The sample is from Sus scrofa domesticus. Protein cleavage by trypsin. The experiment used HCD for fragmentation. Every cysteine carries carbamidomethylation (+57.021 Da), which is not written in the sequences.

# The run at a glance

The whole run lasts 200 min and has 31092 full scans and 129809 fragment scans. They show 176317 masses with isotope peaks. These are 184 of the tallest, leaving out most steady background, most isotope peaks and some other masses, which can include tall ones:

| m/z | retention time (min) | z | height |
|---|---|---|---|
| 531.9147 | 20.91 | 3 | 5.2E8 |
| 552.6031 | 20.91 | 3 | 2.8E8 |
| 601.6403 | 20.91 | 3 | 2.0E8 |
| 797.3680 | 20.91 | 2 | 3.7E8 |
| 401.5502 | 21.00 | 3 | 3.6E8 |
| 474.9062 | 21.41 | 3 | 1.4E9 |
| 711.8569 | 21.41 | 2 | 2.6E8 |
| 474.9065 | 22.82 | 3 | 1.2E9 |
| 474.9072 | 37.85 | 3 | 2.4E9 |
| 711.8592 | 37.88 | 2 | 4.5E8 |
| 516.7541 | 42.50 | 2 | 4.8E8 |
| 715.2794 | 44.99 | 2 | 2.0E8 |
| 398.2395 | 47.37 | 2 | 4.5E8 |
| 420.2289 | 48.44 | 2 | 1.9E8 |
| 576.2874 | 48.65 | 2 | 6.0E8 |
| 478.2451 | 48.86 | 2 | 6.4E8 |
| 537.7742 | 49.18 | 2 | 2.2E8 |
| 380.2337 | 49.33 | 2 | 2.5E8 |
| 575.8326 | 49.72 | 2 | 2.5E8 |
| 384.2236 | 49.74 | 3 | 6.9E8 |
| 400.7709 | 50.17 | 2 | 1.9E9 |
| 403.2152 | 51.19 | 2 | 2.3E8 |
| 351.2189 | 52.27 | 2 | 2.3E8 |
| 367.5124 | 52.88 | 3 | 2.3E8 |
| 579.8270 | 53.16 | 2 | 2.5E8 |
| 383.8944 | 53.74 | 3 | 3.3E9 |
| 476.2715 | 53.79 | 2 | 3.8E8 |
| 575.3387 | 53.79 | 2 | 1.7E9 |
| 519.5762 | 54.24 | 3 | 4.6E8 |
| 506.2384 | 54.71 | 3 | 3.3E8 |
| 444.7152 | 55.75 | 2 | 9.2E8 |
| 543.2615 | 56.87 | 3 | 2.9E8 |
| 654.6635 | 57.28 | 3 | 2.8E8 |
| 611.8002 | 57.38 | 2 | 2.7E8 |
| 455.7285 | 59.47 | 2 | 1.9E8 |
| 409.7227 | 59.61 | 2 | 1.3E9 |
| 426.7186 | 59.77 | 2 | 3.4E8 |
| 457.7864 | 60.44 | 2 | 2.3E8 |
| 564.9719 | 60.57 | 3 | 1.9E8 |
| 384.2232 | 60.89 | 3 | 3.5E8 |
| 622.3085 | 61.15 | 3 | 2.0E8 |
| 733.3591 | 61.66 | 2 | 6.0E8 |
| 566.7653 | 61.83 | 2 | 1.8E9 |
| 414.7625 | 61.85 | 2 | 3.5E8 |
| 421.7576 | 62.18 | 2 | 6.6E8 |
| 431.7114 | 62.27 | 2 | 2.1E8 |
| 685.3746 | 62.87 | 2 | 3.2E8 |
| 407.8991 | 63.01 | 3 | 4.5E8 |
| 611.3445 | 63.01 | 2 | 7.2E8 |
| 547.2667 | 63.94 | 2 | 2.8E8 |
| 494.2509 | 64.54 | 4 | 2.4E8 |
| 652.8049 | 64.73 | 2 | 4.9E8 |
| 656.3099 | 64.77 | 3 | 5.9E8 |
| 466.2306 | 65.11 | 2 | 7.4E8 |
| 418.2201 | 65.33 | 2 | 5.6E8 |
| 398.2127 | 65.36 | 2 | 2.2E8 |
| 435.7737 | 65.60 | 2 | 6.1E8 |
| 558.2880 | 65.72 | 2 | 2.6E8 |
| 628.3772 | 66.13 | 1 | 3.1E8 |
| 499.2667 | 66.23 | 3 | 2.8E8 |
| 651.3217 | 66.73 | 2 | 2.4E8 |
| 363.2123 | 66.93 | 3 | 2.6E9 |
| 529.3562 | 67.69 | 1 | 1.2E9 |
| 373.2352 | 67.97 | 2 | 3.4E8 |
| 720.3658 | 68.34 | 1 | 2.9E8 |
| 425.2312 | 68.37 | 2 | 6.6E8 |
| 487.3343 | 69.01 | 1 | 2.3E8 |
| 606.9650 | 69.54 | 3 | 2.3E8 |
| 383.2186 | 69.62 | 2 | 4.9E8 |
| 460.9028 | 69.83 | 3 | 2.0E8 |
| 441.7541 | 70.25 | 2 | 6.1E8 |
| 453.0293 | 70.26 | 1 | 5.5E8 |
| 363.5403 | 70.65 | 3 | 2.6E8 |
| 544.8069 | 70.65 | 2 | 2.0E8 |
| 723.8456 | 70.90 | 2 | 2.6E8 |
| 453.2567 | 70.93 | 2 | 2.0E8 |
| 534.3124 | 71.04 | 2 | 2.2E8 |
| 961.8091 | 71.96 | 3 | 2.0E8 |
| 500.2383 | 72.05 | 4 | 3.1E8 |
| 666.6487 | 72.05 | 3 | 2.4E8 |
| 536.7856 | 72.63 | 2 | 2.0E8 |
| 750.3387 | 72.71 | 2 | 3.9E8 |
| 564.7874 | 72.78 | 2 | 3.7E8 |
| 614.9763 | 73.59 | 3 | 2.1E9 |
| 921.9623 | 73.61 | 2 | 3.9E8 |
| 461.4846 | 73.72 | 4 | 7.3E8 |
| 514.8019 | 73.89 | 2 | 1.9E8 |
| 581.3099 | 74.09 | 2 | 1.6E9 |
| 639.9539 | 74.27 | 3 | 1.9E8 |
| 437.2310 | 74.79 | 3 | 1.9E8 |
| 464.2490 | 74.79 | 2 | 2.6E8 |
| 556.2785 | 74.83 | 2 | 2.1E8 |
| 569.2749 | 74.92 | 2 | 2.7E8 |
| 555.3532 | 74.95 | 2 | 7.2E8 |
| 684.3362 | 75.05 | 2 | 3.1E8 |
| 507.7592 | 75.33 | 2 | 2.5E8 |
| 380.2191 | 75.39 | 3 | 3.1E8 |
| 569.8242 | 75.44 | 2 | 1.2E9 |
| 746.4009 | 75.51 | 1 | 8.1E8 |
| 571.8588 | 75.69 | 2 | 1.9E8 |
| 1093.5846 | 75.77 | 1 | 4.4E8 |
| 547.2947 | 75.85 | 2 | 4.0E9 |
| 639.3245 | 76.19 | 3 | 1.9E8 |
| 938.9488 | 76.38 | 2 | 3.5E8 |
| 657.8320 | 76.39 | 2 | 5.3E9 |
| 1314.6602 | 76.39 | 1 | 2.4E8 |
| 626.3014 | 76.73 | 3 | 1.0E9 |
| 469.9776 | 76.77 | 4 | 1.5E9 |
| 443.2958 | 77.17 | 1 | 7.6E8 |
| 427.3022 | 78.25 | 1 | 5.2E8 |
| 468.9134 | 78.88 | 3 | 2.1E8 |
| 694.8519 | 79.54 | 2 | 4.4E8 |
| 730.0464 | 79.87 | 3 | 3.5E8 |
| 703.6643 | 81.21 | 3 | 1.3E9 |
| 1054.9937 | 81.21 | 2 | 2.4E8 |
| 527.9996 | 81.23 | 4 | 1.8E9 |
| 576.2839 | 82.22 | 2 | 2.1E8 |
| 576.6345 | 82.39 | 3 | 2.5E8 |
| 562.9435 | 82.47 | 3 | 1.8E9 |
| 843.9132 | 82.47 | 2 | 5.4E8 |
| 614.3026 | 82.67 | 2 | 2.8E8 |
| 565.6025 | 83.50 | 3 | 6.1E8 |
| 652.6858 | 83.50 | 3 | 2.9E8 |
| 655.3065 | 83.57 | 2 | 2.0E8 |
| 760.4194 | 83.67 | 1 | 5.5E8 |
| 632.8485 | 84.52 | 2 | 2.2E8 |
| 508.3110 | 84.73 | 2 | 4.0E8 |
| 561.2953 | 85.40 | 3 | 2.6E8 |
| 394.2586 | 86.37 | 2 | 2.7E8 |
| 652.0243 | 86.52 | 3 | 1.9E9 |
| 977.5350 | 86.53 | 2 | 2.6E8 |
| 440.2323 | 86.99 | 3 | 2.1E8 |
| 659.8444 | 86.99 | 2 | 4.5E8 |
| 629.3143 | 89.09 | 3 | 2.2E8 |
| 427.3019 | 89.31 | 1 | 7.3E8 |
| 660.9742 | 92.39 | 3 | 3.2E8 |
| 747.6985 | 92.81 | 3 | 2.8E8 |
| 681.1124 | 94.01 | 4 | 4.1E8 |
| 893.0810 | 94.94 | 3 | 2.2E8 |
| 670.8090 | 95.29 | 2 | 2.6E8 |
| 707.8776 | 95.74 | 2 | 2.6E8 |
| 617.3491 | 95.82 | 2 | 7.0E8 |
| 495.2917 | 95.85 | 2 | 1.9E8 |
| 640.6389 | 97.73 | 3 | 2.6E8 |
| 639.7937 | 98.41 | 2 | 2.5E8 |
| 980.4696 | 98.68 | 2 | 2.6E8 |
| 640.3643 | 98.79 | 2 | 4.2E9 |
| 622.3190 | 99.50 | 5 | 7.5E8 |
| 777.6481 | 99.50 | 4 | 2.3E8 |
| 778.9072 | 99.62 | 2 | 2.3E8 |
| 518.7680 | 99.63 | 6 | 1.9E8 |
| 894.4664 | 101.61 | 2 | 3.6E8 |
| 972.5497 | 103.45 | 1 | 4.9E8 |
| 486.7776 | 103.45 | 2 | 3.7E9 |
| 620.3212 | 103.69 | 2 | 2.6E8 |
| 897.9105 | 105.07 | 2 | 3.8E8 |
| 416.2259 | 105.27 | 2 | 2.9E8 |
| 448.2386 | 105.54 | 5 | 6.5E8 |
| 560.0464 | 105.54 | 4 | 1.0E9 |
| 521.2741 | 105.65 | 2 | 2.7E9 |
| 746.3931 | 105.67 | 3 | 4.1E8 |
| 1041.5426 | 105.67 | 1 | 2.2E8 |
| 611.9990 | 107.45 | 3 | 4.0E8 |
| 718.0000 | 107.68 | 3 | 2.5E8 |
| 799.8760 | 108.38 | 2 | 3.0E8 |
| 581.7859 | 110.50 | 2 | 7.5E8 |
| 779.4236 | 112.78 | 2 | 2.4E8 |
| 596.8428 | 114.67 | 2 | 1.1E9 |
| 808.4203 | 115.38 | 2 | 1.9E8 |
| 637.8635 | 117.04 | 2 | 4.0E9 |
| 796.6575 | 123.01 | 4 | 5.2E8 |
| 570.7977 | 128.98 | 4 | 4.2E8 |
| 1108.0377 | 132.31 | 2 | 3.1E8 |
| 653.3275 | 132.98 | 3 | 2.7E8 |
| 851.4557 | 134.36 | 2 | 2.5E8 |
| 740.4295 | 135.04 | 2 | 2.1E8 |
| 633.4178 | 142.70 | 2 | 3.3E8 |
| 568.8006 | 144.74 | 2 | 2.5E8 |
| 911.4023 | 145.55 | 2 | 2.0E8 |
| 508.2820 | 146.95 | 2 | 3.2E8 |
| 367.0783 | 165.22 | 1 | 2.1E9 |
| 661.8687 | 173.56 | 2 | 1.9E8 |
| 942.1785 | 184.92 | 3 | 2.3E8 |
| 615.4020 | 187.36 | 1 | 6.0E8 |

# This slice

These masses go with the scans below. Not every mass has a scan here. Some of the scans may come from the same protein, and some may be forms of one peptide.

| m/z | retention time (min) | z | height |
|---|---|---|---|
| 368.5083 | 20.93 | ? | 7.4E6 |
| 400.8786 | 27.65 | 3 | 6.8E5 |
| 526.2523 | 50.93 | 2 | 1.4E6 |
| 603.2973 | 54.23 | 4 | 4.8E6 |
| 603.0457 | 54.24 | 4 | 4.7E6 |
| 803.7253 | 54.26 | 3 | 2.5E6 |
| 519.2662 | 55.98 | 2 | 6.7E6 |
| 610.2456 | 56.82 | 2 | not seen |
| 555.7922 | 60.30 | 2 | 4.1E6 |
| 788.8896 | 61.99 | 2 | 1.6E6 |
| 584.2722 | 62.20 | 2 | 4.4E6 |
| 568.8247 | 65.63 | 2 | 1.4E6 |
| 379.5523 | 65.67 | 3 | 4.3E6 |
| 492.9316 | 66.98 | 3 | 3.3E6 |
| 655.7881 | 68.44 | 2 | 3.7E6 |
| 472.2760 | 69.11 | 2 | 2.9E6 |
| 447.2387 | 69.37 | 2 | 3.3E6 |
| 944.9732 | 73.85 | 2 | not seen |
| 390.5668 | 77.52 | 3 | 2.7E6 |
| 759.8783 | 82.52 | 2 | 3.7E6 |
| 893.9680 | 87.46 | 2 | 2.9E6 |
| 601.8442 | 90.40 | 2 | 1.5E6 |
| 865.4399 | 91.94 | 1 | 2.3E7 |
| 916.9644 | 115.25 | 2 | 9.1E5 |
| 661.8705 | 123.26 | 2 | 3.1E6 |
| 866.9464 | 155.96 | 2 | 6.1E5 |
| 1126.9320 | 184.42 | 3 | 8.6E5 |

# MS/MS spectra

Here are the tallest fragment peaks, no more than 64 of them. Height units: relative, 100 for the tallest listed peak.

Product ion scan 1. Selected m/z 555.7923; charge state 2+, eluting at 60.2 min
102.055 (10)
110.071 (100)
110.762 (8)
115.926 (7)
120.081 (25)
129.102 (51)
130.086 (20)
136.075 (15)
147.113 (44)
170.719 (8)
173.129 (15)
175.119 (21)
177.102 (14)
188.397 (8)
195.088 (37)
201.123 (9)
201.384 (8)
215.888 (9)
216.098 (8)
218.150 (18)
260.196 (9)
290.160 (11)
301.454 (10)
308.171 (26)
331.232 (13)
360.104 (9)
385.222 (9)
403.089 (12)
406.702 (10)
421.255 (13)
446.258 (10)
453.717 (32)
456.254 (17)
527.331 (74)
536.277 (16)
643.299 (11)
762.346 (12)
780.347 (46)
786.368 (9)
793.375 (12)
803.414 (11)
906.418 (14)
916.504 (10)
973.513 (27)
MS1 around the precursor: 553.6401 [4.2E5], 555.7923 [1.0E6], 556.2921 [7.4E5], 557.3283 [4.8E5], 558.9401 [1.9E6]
Identified fragments: {"147.113": "y1 +K", "218.150": "y2 +A", "331.232": "y3 +L", "446.258": "y4 +D", "803.414": "y7 +IDE", "916.504": "y8 +I", "973.513": "y9 +G", "195.088": "b2 +HG", "308.171": "b3 +I", "421.255": "b4 +I", "536.277": "b5 +D", "780.347": "b7 +ED", "129.102": "y1-18", "130.086": "y1-17", "201.123": "y2-17", "290.160": "b3-18", "762.346": "b7-18", "360.104": "int DED", "102.055": "imm(E)", "110.071": "imm(H)"}
Best match: HGIIDEDLAK, 0.99
Protein: Microtubule-actin cross-linking factor 1 (A0A4X1VUT9)

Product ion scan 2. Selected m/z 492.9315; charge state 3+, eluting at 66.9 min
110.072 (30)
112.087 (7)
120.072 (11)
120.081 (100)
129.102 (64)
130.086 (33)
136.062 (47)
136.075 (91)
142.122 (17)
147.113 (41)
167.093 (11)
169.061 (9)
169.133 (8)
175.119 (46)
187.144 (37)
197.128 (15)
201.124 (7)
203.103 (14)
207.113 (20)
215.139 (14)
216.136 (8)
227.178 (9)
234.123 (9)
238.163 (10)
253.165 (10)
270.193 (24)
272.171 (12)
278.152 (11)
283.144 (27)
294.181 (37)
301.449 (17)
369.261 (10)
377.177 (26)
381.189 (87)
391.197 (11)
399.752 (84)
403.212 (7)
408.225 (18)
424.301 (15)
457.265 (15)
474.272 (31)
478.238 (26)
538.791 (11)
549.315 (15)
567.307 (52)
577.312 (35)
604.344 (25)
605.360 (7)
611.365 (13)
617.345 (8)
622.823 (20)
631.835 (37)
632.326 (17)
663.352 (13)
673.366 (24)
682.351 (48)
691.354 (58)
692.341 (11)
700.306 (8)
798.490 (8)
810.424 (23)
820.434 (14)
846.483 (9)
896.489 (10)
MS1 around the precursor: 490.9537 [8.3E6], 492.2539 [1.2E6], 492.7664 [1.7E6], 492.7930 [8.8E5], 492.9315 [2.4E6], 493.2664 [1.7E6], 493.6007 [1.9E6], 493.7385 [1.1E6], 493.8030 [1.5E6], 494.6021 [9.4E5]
Identified fragments: {"175.119": "y1 +R", "272.171": "y2 +P", "798.490": "y7", "399.752": "y7^2", "457.265": "y8^2 +D", "538.791": "y9^2 +Y", "567.307": "y10^2 +G", "631.835": "y11^2 +E", "682.351": "y12^2 +T", "215.139": "b2 +IT", "611.365": "y5-17", "896.489": "y8-17", "622.823": "y11-18^2", "197.128": "b2-18", "187.144": "a2", "112.087": "imm(R-17)", "136.075": "imm(Y)"}
Best match: ITEGYDGLTVRPR, 0.99
Protein: Microtubule-actin cross-linking factor 1 (A0A4X1VUT9)

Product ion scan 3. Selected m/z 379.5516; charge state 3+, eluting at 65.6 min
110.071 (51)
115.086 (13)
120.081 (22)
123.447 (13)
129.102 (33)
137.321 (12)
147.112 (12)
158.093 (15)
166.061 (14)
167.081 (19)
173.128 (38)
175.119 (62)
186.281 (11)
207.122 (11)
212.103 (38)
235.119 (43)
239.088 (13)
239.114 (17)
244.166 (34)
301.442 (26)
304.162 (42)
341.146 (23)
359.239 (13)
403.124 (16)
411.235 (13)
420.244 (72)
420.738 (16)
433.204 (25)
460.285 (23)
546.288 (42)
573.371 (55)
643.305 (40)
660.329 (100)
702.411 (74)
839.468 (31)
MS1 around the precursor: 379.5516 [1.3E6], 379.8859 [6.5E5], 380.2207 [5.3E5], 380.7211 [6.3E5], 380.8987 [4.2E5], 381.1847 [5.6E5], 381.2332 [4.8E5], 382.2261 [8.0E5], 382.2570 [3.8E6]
Identified fragments: {"175.119": "y1 +R", "359.239": "y3 +AL", "460.285": "y4 +T", "573.371": "y5 +L", "702.411": "y6 +E", "839.468": "y7 +H", "420.244": "y7^2", "158.093": "y1-17", "411.235": "y7-18^2", "173.128": "a2", "207.122": "int PH-28", "235.119": "int PH", "110.071": "imm(H)"}
Best match: LSPHELTALR, 0.99
Protein: Microtubule-actin cross-linking factor 1 (A0A4X1VUT9)

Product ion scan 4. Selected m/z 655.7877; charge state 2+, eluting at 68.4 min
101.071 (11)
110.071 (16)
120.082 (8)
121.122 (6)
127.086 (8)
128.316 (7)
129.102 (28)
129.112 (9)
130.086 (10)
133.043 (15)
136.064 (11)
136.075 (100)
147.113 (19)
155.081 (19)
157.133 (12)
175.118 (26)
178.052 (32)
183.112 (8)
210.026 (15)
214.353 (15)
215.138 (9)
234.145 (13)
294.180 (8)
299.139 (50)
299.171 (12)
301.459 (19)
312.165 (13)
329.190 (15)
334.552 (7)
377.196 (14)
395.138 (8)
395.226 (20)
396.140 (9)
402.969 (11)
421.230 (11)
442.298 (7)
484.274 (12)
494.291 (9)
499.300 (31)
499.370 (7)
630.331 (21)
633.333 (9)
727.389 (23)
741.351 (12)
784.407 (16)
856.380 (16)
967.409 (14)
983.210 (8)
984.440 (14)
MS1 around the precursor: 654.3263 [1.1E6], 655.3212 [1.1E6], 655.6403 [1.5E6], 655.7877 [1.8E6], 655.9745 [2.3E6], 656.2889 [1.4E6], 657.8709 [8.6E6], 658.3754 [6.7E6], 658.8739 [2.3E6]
Identified fragments: {"147.113": "y1 +K", "294.180": "y2 +F", "395.226": "y3 +T", "494.291": "y4 +V", "741.351": "y6 +SC", "856.380": "y7 +D", "984.440": "y8 +Q", "129.102": "y1-18", "130.086": "y1-17", "967.409": "y8-17", "299.139": "a2", "101.071": "imm(Q)", "120.082": "imm(F)", "133.043": "imm(C(cam))", "136.075": "imm(Y)"}
Best match: YYQDSCVTFK, 0.99
Protein: Microtubule-actin cross-linking factor 1 (A0A4X1VUT9)

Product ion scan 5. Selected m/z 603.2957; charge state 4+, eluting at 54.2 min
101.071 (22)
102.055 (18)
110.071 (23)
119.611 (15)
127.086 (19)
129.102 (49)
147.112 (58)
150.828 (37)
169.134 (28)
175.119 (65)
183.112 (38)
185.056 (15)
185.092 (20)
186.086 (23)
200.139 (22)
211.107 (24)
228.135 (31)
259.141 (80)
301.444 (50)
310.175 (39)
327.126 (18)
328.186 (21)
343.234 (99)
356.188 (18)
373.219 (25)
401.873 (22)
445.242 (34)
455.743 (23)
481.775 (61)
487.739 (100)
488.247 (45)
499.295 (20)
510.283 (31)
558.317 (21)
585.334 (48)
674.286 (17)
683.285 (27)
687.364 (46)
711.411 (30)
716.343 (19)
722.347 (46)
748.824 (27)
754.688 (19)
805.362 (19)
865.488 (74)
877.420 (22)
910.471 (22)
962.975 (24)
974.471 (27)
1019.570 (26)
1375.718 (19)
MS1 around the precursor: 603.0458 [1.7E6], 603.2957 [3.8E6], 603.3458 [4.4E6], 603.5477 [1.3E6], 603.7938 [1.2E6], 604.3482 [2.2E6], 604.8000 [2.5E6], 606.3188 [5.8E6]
Identified fragments: {"147.112": "y1 +K", "343.234": "y3 +PV", "558.317": "y5 +SQ", "687.364": "y6 +E", "962.975": "y17^2", "228.135": "b2 +LN", "356.188": "b3 +Q", "805.362": "b14^2", "129.102": "y1-18", "211.107": "b2-17", "200.139": "a2", "101.071": "imm(Q)", "102.055": "imm(E)", "110.071": "imm(H)"}
Best match: LNQETAIRDDHDSNIESQPVK picked at isotope +1, 0.90
Protein: Microtubule-actin cross-linking factor 1 (A0A4X1VUT9)

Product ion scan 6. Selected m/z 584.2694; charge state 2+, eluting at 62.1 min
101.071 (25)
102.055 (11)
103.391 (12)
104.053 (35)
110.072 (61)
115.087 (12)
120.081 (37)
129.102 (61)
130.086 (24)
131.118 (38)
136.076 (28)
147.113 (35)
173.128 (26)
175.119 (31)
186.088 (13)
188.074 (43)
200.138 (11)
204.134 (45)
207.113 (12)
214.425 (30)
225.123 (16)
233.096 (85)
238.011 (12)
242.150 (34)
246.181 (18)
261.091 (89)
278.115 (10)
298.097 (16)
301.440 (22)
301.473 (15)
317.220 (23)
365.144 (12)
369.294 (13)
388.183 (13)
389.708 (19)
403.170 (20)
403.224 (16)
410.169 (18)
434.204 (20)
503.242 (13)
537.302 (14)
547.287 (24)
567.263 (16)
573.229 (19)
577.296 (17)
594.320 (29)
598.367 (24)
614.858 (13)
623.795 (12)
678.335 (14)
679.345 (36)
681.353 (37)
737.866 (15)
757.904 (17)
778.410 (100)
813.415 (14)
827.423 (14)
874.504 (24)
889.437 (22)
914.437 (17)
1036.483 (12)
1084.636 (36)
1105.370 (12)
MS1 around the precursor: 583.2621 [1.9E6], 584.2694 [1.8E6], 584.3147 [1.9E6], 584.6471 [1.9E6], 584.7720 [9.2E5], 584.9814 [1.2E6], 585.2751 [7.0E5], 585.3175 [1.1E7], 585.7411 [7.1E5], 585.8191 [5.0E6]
Identified fragments: {"147.113": "y1 +K", "204.134": "y2 +G", "317.220": "y3 +L", "537.302": "y5 +GY", "594.320": "y6 +G", "681.353": "y7 +S", "778.410": "y8 +P", "389.708": "y8^2", "1036.483": "y10 +EE", "261.091": "b2 +ME", "129.102": "y1-18", "130.086": "y1-17", "577.296": "y6-17", "889.437": "y9-18", "233.096": "a2", "278.115": "int GGY", "365.144": "int SGGY", "102.055": "imm(E)", "104.053": "imm(M)", "136.076": "imm(Y)"}
Best match: MEEPSGGYLGK, 0.99
Protein: Microtubule-actin cross-linking factor 1 (A0A4X1VUT9)

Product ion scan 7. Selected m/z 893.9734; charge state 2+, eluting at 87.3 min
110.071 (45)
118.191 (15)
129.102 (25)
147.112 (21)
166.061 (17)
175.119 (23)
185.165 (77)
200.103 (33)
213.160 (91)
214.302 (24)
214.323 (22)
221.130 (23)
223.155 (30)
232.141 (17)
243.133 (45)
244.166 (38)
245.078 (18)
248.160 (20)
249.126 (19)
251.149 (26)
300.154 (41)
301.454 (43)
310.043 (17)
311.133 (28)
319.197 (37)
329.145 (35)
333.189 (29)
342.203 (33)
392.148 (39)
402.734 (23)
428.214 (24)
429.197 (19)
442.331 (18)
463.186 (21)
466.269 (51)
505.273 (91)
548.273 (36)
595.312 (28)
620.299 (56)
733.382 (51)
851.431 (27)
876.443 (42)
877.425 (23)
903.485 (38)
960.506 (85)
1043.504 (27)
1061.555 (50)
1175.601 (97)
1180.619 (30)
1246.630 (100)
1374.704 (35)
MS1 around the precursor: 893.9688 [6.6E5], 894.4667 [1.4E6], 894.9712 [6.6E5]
Identified fragments: {"175.119": "y1 +R", "232.141": "y2 +G", "333.189": "y3 +T", "505.273": "y5 +TA", "620.299": "y6 +D", "733.382": "y7 +I", "903.485": "y9 +GI", "960.506": "y10 +G", "1061.555": "y11 +T", "1175.601": "y12 +N", "1246.630": "y13 +A", "1374.704": "y14 +Q", "213.160": "b2 +VL", "342.203": "b3 +E", "595.312": "b6-17", "185.165": "a2", "200.103": "int AQ", "243.133": "int LE", "311.133": "int EAQ-18", "329.145": "int EAQ"}
Best match: VLEAQANTGGIIDTATGR, 0.90
Protein: Microtubule-actin cross-linking factor 1 (A0A4X1VUT9)

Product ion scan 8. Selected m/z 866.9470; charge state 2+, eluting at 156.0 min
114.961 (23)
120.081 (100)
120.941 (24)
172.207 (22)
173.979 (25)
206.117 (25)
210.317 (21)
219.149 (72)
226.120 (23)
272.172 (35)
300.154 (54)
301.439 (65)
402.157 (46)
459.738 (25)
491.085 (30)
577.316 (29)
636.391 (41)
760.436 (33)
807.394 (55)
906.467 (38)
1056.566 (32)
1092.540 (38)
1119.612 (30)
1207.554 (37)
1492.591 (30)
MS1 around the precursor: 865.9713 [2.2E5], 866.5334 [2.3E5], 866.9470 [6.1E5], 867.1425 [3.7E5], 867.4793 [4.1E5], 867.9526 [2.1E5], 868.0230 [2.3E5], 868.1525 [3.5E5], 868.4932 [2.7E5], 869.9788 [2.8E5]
Identified fragments: {"807.394": "y9", "906.467": "y10 +V", "1092.540": "y11 +W", "300.154": "b3 +IDA"}
Best match: IDALLDWVTSVGSSGGR, 0.90
Protein: Microtubule-actin cross-linking factor 1 (A0A4X1VUT9)

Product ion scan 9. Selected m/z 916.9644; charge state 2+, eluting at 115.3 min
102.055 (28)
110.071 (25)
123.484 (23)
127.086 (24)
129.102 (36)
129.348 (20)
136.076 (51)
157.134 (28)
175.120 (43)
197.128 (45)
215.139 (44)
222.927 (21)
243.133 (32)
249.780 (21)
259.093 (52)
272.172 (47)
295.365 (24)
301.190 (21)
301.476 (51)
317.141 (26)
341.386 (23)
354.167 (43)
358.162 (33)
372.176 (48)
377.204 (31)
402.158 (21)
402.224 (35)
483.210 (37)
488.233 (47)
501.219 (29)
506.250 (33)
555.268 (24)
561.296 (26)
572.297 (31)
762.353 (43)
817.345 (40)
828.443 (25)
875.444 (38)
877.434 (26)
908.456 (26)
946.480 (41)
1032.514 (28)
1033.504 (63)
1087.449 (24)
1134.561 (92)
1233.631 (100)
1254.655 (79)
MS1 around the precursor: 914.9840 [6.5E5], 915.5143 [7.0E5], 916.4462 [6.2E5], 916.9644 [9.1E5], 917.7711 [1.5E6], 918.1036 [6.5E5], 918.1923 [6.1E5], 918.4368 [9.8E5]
Identified fragments: {"377.204": "y3 +TEK", "506.250": "y4 +E", "762.353": "y6 +QQ", "875.444": "y7 +L", "946.480": "y8 +A", "1033.504": "y9 +S", "1134.561": "y10 +T", "1233.631": "y11 +V", "243.133": "b2 +EL", "372.176": "b3 +E", "501.219": "b4 +E", "129.102": "y1-18", "488.233": "y4-18", "354.167": "b3-18", "483.210": "b4-18", "102.055": "a1", "215.139": "a2", "259.093": "int EE", "358.162": "int EEV"}
Best match: ELEEVVTSALQQETEK, 0.90
Protein: Microtubule-actin cross-linking factor 1 (A0A4X1VUT9)

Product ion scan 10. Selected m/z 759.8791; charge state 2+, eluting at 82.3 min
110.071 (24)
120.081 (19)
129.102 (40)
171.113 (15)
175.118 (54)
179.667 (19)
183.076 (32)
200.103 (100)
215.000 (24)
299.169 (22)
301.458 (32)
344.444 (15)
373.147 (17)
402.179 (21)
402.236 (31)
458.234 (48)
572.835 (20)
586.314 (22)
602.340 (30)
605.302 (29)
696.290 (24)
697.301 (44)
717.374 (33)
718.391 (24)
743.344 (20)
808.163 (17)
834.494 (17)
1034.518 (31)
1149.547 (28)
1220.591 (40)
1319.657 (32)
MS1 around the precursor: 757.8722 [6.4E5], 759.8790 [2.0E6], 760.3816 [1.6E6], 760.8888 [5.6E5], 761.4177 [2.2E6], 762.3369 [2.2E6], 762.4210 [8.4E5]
Identified fragments: {"175.118": "y1 +R", "458.234": "y4 +PAD", "605.302": "y5 +F", "718.391": "y6 +I", "1034.518": "y9 +TSQ", "1149.547": "y10 +D", "1220.591": "y11 +A", "1319.657": "y12 +V", "200.103": "b2 +AQ", "299.169": "b3 +V", "183.076": "b2-17", "171.113": "int VA", "120.081": "imm(F)"}
Best match: AQVADTSQIFPADR, 0.99
Protein: Microtubule-actin cross-linking factor 1 (A0A4X1VUT9)

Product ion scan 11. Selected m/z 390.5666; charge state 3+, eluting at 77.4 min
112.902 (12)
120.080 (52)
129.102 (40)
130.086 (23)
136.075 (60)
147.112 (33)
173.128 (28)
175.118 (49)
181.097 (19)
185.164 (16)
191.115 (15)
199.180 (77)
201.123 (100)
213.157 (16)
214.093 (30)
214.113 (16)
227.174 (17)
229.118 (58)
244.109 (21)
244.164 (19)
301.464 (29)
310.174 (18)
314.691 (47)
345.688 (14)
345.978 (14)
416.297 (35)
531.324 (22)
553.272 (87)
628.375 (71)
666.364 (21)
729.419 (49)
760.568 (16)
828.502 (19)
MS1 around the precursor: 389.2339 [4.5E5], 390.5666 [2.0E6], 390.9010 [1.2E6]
Identified fragments: {"175.118": "y1 +R", "416.297": "y3 +LK", "531.324": "y4 +D", "628.375": "y5 +P", "314.691": "y5^2", "729.419": "y6 +T", "828.502": "y7 +V", "229.118": "b2 +LD", "201.123": "a2"}
Best match: LDLVTPDLKR, 0.99
Protein: Microtubule-actin cross-linking factor 1 (A0A4X1VUT9)

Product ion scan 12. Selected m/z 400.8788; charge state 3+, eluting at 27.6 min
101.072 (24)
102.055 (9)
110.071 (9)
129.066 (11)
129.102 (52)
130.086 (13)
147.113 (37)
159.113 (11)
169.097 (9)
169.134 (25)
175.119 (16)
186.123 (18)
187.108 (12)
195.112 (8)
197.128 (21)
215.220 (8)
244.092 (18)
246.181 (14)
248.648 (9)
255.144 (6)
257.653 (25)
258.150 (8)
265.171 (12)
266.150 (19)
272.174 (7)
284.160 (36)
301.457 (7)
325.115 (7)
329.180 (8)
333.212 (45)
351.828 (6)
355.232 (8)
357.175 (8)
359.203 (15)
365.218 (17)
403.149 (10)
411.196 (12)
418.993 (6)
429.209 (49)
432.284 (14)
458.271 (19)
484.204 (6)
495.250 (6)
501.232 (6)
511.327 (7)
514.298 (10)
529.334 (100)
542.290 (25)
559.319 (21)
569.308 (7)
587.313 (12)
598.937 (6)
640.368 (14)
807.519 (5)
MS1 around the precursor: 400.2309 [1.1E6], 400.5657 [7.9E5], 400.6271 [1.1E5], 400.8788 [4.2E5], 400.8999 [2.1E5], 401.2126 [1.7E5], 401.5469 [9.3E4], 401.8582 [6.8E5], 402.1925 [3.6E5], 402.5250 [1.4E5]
Identified fragments: {"175.119": "y1 +R", "272.174": "y2 +P", "359.203": "y3 +S", "458.271": "y4 +V", "587.313": "y5 +E", "501.232": "b4", "255.144": "y2-17", "569.308": "y5-18", "484.204": "b4-17", "101.072": "imm(Q)", "102.055": "imm(E)"}
Best match: KEDQIEVSPR, 0.90
Protein: Microtubule-actin cross-linking factor 1 (A0A4X1VUT9)

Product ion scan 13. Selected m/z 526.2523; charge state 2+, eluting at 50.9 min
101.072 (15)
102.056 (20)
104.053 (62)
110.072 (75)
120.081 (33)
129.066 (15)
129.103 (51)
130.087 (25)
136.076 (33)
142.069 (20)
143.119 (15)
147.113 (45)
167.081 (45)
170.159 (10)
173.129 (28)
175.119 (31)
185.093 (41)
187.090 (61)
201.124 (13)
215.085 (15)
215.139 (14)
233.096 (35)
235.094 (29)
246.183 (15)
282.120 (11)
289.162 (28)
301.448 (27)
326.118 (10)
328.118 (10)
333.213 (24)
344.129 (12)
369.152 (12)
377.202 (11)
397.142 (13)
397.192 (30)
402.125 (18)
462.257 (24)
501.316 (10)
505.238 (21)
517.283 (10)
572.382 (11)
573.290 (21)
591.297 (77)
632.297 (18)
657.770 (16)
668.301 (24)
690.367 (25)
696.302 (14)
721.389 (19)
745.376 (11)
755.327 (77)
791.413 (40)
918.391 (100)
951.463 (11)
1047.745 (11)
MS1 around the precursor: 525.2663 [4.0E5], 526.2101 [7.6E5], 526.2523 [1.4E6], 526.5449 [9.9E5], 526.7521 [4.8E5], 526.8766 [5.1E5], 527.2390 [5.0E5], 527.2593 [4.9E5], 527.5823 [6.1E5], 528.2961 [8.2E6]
Identified fragments: {"147.113": "y1 +K", "246.183": "y2 +V", "333.213": "y3 +S", "462.257": "y4 +E", "591.297": "y5 +E", "690.367": "y6 +V", "791.413": "y7 +T", "129.103": "y1-18", "130.087": "y1-17", "573.290": "y5-18", "344.129": "b3-18", "102.056": "a1", "233.096": "a2", "104.053": "imm(M)"}
Best match: EMTVEESVK, 0.99
Protein: Microtubule-actin cross-linking factor 1 (A0A4X1VUT9)

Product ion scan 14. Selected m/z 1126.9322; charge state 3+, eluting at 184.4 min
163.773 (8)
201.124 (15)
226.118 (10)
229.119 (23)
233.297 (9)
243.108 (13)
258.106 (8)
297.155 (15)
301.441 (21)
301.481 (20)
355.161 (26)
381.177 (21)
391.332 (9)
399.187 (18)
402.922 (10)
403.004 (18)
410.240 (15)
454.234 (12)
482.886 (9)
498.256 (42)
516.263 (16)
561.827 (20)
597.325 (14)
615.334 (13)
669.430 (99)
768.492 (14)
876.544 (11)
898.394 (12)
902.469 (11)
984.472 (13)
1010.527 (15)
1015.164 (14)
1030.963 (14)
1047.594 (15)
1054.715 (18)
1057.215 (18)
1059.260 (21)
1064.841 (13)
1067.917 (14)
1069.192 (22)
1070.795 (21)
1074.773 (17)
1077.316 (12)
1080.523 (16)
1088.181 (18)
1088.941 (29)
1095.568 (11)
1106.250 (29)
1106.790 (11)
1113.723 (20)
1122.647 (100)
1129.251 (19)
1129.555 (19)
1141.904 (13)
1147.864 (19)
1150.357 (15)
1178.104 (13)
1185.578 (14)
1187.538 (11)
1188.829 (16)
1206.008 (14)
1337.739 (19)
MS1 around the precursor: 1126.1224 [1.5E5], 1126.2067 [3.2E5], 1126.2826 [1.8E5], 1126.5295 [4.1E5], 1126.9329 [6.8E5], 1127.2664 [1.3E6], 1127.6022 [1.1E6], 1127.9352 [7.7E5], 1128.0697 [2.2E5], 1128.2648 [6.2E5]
Identified fragments: {"669.430": "y6", "768.492": "y7 +V", "1122.647": "y10 +PQE", "561.827": "y10^2", "1337.739": "y12 +SQ", "229.119": "b2 +DL", "516.263": "b5 +STV", "615.334": "b6 +V", "399.187": "b4-18", "498.256": "b5-18", "597.325": "b6-18", "201.124": "a2", "297.155": "int PAQ", "355.161": "int PQE", "410.240": "int PAQL"}
Best match: DLSTVVSQELECVNQIIISQPQEVPAQLLK, 0.60
Protein: Microtubule-actin cross-linking factor 1 (A0A4X1VUT9), if the peptide is right

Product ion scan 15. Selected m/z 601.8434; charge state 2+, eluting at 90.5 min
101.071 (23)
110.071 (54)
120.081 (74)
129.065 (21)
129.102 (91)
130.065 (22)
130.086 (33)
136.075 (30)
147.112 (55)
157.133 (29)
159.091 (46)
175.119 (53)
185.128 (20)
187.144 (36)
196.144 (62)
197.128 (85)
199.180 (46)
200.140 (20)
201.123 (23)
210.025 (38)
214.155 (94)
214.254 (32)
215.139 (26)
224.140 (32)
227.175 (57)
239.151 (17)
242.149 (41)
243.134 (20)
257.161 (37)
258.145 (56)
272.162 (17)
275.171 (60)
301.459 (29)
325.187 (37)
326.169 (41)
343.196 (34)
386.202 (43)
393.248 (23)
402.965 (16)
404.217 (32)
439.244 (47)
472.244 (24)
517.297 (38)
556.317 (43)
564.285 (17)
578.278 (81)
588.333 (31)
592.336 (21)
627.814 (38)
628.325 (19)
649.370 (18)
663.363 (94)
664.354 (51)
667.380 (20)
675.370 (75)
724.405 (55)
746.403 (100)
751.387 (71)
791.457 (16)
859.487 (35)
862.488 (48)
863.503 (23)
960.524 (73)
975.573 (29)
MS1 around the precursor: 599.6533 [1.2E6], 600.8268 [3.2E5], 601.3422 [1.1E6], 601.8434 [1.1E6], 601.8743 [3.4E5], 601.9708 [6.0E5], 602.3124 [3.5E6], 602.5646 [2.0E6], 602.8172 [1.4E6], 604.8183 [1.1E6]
Identified fragments: {"147.112": "y1 +K", "275.171": "y2 +Q", "404.217": "y3 +E", "517.297": "y4 +L", "588.333": "y5 +A", "675.370": "y6 +S", "746.403": "y7 +A", "859.487": "y8 +L", "242.149": "b2 +QL", "343.196": "b3 +T", "129.102": "y1-18", "130.086": "y1-17", "257.161": "y2-18", "258.145": "y2-17", "386.202": "y3-18", "224.140": "b2-18", "325.187": "b3-18", "326.169": "b3-17", "667.380": "b7-18", "101.071": "a1", "214.155": "a2", "592.336": "parent-18^2", "272.162": "int LAS"}
Best match: QLTLASALEQK picked at isotope +1, 0.99
Protein: Microtubule-actin cross-linking factor 1 (A0A4X1VUT9)

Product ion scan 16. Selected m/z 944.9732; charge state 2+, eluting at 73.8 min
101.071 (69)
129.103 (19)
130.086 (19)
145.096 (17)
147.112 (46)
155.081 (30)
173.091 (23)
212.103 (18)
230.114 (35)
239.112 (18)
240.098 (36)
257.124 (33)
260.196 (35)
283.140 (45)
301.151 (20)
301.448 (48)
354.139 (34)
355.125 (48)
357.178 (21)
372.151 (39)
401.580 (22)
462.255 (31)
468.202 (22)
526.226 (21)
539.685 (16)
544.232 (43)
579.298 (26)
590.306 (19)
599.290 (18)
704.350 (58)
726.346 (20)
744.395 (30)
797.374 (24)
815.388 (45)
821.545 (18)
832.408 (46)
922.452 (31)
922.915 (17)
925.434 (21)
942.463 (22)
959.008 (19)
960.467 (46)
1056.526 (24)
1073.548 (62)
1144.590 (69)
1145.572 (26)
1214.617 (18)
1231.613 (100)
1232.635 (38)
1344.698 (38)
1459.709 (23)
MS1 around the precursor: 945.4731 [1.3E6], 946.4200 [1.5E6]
Identified fragments: {"147.112": "y1 +K", "260.196": "y2 +L", "462.255": "y4 +SD", "590.306": "y5 +Q", "704.350": "y6 +N", "832.408": "y7 +Q", "960.467": "y8 +Q", "1073.548": "y9 +L", "1144.590": "y10 +A", "1231.613": "y11 +S", "1344.698": "y12 +L", "1459.709": "y13 +D", "173.091": "b2 +AT", "301.151": "b3 +Q", "544.232": "b5 +QD", "815.388": "b8 +LSA", "1056.526": "b10 +LQ", "129.103": "y1-18", "130.086": "y1-17", "942.463": "y8-18", "1214.617": "y11-17", "155.081": "b2-18", "283.140": "b3-18", "526.226": "b5-18", "726.346": "b7-18", "797.374": "b8-18", "145.096": "a2", "212.103": "int TQ-18", "230.114": "int TQ", "257.124": "int QQ", "372.151": "int QQD", "101.071": "imm(Q)"}
Best match: ATQQDLSALQQNQSDLK picked at isotope +1, 0.99
Protein: Microtubule-actin cross-linking factor 1 (A0A4X1VUT9)

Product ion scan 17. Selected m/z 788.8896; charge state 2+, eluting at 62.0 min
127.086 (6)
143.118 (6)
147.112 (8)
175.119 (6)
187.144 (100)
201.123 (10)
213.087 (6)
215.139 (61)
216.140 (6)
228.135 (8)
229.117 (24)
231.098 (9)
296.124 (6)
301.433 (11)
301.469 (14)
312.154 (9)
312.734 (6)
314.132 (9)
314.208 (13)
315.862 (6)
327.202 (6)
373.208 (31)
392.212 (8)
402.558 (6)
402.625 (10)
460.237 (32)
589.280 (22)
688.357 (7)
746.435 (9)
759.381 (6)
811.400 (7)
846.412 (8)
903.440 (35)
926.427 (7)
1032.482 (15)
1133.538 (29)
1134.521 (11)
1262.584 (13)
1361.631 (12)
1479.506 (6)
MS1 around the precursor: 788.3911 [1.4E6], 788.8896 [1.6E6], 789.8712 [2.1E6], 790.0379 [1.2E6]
Identified fragments: {"147.112": "y1 +K", "373.208": "y3 +PE", "460.237": "y4 +S", "589.280": "y5 +E", "688.357": "y6 +V", "759.381": "y7 +A", "846.412": "y8 +S", "903.440": "y9 +G", "1032.482": "y10 +E", "1133.538": "y11 +T", "1262.584": "y12 +E", "1361.631": "y13 +V", "215.139": "b2 +TI", "314.208": "b3 +V", "187.144": "a2", "201.123": "int VE-28", "213.087": "int ET-18", "229.117": "int VE", "231.098": "int ET", "296.124": "int ESP-18", "314.132": "int ESP", "216.140": "b2+i"}
Best match: TIVETEGSAVESPEK picked at isotope +1, 0.99
Protein: Microtubule-actin cross-linking factor 1 (A0A4X1VUT9)

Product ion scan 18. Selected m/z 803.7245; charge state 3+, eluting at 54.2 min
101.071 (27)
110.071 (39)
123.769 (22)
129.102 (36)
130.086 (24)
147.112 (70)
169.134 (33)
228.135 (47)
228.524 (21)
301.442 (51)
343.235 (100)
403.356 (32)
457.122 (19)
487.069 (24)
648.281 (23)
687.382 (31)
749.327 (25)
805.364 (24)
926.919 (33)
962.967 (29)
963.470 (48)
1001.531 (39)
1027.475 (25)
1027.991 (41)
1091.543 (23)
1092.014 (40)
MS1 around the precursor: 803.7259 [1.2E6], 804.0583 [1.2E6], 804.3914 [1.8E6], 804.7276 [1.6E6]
Identified fragments: {"147.112": "y1 +K", "343.235": "y3 +PV", "1001.531": "y9", "962.967": "y17^2", "1027.475": "y18^2 +E", "1091.543": "y19^2 +Q", "228.135": "b2 +LN", "805.364": "b14^2", "129.102": "y1-18", "130.086": "y1-17", "101.071": "imm(Q)", "110.071": "imm(H)", "963.470": "y17^2+i"}
Best match: LNQETAIRDDHDSNIESQPVK, 0.90
Protein: Microtubule-actin cross-linking factor 1 (A0A4X1VUT9)

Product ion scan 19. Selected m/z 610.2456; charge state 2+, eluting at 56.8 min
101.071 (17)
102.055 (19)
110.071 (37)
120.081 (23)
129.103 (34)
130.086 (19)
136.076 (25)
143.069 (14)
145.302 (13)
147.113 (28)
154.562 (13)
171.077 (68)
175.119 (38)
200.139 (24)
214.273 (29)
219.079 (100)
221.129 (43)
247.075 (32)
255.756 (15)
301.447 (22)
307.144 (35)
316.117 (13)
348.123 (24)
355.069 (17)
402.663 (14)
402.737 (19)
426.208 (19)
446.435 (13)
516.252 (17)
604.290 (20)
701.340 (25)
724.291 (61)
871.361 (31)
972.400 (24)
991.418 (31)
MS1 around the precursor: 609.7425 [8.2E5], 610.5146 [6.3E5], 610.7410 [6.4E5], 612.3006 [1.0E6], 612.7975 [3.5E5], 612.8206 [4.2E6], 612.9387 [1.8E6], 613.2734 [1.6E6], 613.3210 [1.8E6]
Identified fragments: {"147.113": "y1 +K", "307.144": "y2 +C", "724.291": "y6", "871.361": "y7 +F", "972.400": "y8 +T", "247.075": "b2 +DM", "348.123": "b3 +T", "129.103": "y1-18", "130.086": "y1-17", "219.079": "a2", "102.055": "imm(E)", "120.081": "imm(F)"}
Best match: DMTFSSNECK picked at isotope +1, 0.99
Protein: Microtubule-actin cross-linking factor 1 (A0A4X1VUT9)

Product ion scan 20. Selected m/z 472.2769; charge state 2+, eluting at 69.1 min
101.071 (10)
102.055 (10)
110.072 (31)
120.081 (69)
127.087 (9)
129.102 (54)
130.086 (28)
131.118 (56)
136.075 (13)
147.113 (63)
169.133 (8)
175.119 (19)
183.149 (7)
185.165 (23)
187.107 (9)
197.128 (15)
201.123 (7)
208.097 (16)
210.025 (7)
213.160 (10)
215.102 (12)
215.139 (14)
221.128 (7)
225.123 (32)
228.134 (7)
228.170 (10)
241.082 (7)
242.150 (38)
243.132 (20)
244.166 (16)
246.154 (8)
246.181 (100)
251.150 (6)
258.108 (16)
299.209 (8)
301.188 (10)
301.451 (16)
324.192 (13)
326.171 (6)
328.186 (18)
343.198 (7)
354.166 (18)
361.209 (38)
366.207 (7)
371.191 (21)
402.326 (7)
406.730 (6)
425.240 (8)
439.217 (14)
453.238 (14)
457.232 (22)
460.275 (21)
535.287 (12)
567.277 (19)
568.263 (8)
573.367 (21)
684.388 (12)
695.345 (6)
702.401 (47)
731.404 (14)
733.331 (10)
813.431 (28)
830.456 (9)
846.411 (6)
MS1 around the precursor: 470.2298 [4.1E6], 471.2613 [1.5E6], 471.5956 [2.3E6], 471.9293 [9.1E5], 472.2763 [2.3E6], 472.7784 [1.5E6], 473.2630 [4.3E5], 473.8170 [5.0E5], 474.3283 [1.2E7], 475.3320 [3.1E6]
Identified fragments: {"147.113": "y1 +K", "246.181": "y2 +V", "361.209": "y3 +D", "460.275": "y4 +V", "573.367": "y5 +L", "702.401": "y6 +E", "830.456": "y7 +Q", "242.150": "b2 +LQ", "371.191": "b3 +E", "129.102": "y1-18", "130.086": "y1-17", "228.170": "y2-18", "684.388": "y6-18", "813.431": "y7-17", "406.730": "y7-18^2", "225.123": "b2-17", "354.166": "b3-17", "343.198": "a3", "185.165": "int LV-28", "187.107": "int VD-28", "213.160": "int LV", "215.102": "int VD", "215.139": "int EL-28", "243.132": "int EL", "258.108": "int QE", "328.186": "int LVD", "457.232": "int ELVD", "101.071": "imm(Q)", "102.055": "imm(E)"}
Best match: LQELVDVK, 0.99
Protein: Microtubule-actin cross-linking factor 1 (A0A4X1VUT9)

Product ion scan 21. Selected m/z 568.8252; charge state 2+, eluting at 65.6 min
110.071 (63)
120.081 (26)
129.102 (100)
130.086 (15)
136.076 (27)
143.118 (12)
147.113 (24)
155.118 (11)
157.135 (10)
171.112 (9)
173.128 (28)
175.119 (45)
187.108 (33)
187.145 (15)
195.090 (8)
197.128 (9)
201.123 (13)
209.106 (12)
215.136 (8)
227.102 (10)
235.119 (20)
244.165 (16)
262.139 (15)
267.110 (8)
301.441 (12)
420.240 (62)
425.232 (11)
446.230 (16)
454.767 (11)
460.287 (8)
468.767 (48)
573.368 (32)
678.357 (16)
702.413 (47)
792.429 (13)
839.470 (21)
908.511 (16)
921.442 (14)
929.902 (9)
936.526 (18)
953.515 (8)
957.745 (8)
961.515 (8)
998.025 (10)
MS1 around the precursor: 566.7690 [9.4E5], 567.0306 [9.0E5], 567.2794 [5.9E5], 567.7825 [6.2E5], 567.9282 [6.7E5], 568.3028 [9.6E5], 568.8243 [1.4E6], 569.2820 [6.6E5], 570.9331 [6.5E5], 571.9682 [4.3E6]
The same neutral mass as scan 3, at another charge and at about the same time. Recurring here: that scan's y1, y4, y5, y6, y7 and y7^2.
Identified fragments: {"175.119": "y1 +R", "460.287": "y4 +TAL", "573.368": "y5 +L", "702.413": "y6 +E", "839.470": "y7 +H", "420.240": "y7^2", "936.526": "y8 +P", "468.767": "y8^2", "201.123": "b2 +LS", "425.232": "b8^2", "173.128": "a2", "235.119": "int PH", "267.110": "int HE", "110.071": "imm(H)"}
Best match: LSPHELTALR, 0.99
Protein: Microtubule-actin cross-linking factor 1 (A0A4X1VUT9)

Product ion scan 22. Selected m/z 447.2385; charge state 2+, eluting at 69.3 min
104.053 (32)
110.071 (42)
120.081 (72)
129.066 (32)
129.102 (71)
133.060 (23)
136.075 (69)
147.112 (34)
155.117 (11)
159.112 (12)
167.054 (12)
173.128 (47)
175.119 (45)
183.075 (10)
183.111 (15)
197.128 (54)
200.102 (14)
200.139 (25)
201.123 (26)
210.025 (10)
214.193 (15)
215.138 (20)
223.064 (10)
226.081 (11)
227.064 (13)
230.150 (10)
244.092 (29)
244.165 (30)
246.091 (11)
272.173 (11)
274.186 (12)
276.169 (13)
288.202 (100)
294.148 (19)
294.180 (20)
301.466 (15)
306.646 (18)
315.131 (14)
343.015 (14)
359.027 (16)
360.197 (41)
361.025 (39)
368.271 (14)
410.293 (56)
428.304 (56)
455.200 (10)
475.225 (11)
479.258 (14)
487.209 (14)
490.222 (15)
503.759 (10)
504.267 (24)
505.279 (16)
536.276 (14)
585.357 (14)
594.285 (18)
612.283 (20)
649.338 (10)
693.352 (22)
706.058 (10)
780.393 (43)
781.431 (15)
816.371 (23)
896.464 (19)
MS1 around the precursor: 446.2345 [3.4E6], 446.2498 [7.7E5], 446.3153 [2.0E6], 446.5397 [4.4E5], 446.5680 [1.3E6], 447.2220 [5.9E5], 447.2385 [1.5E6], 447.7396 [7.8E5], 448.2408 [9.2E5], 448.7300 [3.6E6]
Identified fragments: {"147.112": "y1 +K", "294.180": "y2 +F", "479.258": "y4 +NA", "594.285": "y5 +D", "693.352": "y6 +V", "201.123": "b2 +LS", "129.102": "y1-18", "276.169": "y2-18", "183.111": "b2-18", "173.128": "a2", "120.081": "imm(F)"}
Best match: LSVDNAFK, 0.99
Protein: Microtubule-actin cross-linking factor 1 (A0A4X1VUT9)

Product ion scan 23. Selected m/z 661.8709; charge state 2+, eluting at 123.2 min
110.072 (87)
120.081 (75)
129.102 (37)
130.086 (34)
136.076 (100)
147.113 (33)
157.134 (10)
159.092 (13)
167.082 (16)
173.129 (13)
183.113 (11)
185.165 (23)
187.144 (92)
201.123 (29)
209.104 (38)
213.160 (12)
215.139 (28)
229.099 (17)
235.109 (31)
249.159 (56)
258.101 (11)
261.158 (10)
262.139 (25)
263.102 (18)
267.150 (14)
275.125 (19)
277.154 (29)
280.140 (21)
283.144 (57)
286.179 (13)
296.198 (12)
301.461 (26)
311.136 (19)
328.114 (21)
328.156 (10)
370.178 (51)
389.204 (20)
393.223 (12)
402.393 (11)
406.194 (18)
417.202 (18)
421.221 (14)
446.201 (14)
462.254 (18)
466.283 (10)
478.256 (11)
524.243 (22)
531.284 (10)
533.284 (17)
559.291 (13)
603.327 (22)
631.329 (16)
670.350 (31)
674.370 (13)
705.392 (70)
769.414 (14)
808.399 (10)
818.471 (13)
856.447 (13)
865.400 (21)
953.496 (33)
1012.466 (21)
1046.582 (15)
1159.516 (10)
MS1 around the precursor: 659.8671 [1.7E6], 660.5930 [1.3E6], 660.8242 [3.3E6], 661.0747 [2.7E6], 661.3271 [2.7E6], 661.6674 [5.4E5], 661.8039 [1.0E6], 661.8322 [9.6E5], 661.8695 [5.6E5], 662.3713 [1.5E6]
Identified fragments: {"147.113": "y1 +K", "705.392": "y6", "818.471": "y7 +I", "1046.582": "y9 +EV", "277.154": "b2 +YL", "406.194": "b3 +E", "129.102": "y1-18", "130.086": "y1-17", "249.159": "a2", "446.201": "int PFSN", "120.081": "imm(F)", "136.076": "imm(Y)"}
Best match: YLEVIPFSNIK, 0.99
Protein: Microtubule-actin cross-linking factor 1 (A0A4X1VUT9)

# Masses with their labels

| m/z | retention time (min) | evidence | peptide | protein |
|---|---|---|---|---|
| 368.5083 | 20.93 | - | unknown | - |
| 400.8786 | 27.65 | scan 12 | KEDQIEVSPR | Microtubule-actin cross-linking factor 1 (A0A4X1VUT9) |
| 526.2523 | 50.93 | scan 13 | EMTVEESVK | Microtubule-actin cross-linking factor 1 (A0A4X1VUT9) |
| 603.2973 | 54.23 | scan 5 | LNQETAIRDDHDSNIESQPVK picked at isotope +1 | Microtubule-actin cross-linking factor 1 (A0A4X1VUT9) |
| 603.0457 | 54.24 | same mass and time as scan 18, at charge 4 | LNQETAIRDDHDSNIESQPVK | Microtubule-actin cross-linking factor 1 (A0A4X1VUT9) |
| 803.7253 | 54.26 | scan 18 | LNQETAIRDDHDSNIESQPVK | Microtubule-actin cross-linking factor 1 (A0A4X1VUT9) |
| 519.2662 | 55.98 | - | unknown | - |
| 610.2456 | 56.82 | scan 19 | DMTFSSNECK picked at isotope +1 | Microtubule-actin cross-linking factor 1 (A0A4X1VUT9) |
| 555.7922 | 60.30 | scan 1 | HGIIDEDLAK | Microtubule-actin cross-linking factor 1 (A0A4X1VUT9) |
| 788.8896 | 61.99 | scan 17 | TIVETEGSAVESPEK picked at isotope +1 | Microtubule-actin cross-linking factor 1 (A0A4X1VUT9) |
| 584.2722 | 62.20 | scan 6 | MEEPSGGYLGK | Microtubule-actin cross-linking factor 1 (A0A4X1VUT9) |
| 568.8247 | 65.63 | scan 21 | LSPHELTALR | Microtubule-actin cross-linking factor 1 (A0A4X1VUT9) |
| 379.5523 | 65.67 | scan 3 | LSPHELTALR | Microtubule-actin cross-linking factor 1 (A0A4X1VUT9) |
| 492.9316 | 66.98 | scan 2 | ITEGYDGLTVRPR | Microtubule-actin cross-linking factor 1 (A0A4X1VUT9) |
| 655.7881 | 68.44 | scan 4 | YYQDSCVTFK | Microtubule-actin cross-linking factor 1 (A0A4X1VUT9) |
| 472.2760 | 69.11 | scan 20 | LQELVDVK | Microtubule-actin cross-linking factor 1 (A0A4X1VUT9) |
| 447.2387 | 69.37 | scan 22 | LSVDNAFK | Microtubule-actin cross-linking factor 1 (A0A4X1VUT9) |
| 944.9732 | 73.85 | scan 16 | ATQQDLSALQQNQSDLK picked at isotope +1 | Microtubule-actin cross-linking factor 1 (A0A4X1VUT9) |
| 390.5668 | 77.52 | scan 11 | LDLVTPDLKR | Microtubule-actin cross-linking factor 1 (A0A4X1VUT9) |
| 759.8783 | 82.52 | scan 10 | AQVADTSQIFPADR | Microtubule-actin cross-linking factor 1 (A0A4X1VUT9) |
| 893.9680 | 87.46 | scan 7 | VLEAQANTGGIIDTATGR | Microtubule-actin cross-linking factor 1 (A0A4X1VUT9) |
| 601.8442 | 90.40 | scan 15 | QLTLASALEQK picked at isotope +1 | Microtubule-actin cross-linking factor 1 (A0A4X1VUT9) |
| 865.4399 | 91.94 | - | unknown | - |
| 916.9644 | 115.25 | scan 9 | ELEEVVTSALQQETEK | Microtubule-actin cross-linking factor 1 (A0A4X1VUT9) |
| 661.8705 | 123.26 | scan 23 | YLEVIPFSNIK | Microtubule-actin cross-linking factor 1 (A0A4X1VUT9) |
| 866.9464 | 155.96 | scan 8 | IDALLDWVTSVGSSGGR | Microtubule-actin cross-linking factor 1 (A0A4X1VUT9) |
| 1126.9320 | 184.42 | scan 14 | DLSTVVSQELECVNQIIISQPQEVPAQLLK (uncertain) | Microtubule-actin cross-linking factor 1 (A0A4X1VUT9), if the peptide is right |

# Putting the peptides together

- Scans 1, 2, 3, 4, 5, 6, 7, 8, 9, 10, 11, 12, 13, 15, 16, 17, 18, 19, 20, 21, 22 and 23: 20 peptides of Microtubule-actin cross-linking factor 1 (A0A4X1VUT9). These scans cover residues 2015-2035, 2059-2073, 2109-2118, 2504-2521, 2551-2560, 2634-2644, 2671-2699, 2967-2975, 2987-3007, 3108-3121, 3133-3142, 3148-3157, 3602-3618, 3649-3658, 3681-3696 and 3710-3737 of its 7511 residues. Scan 14 may belong here too.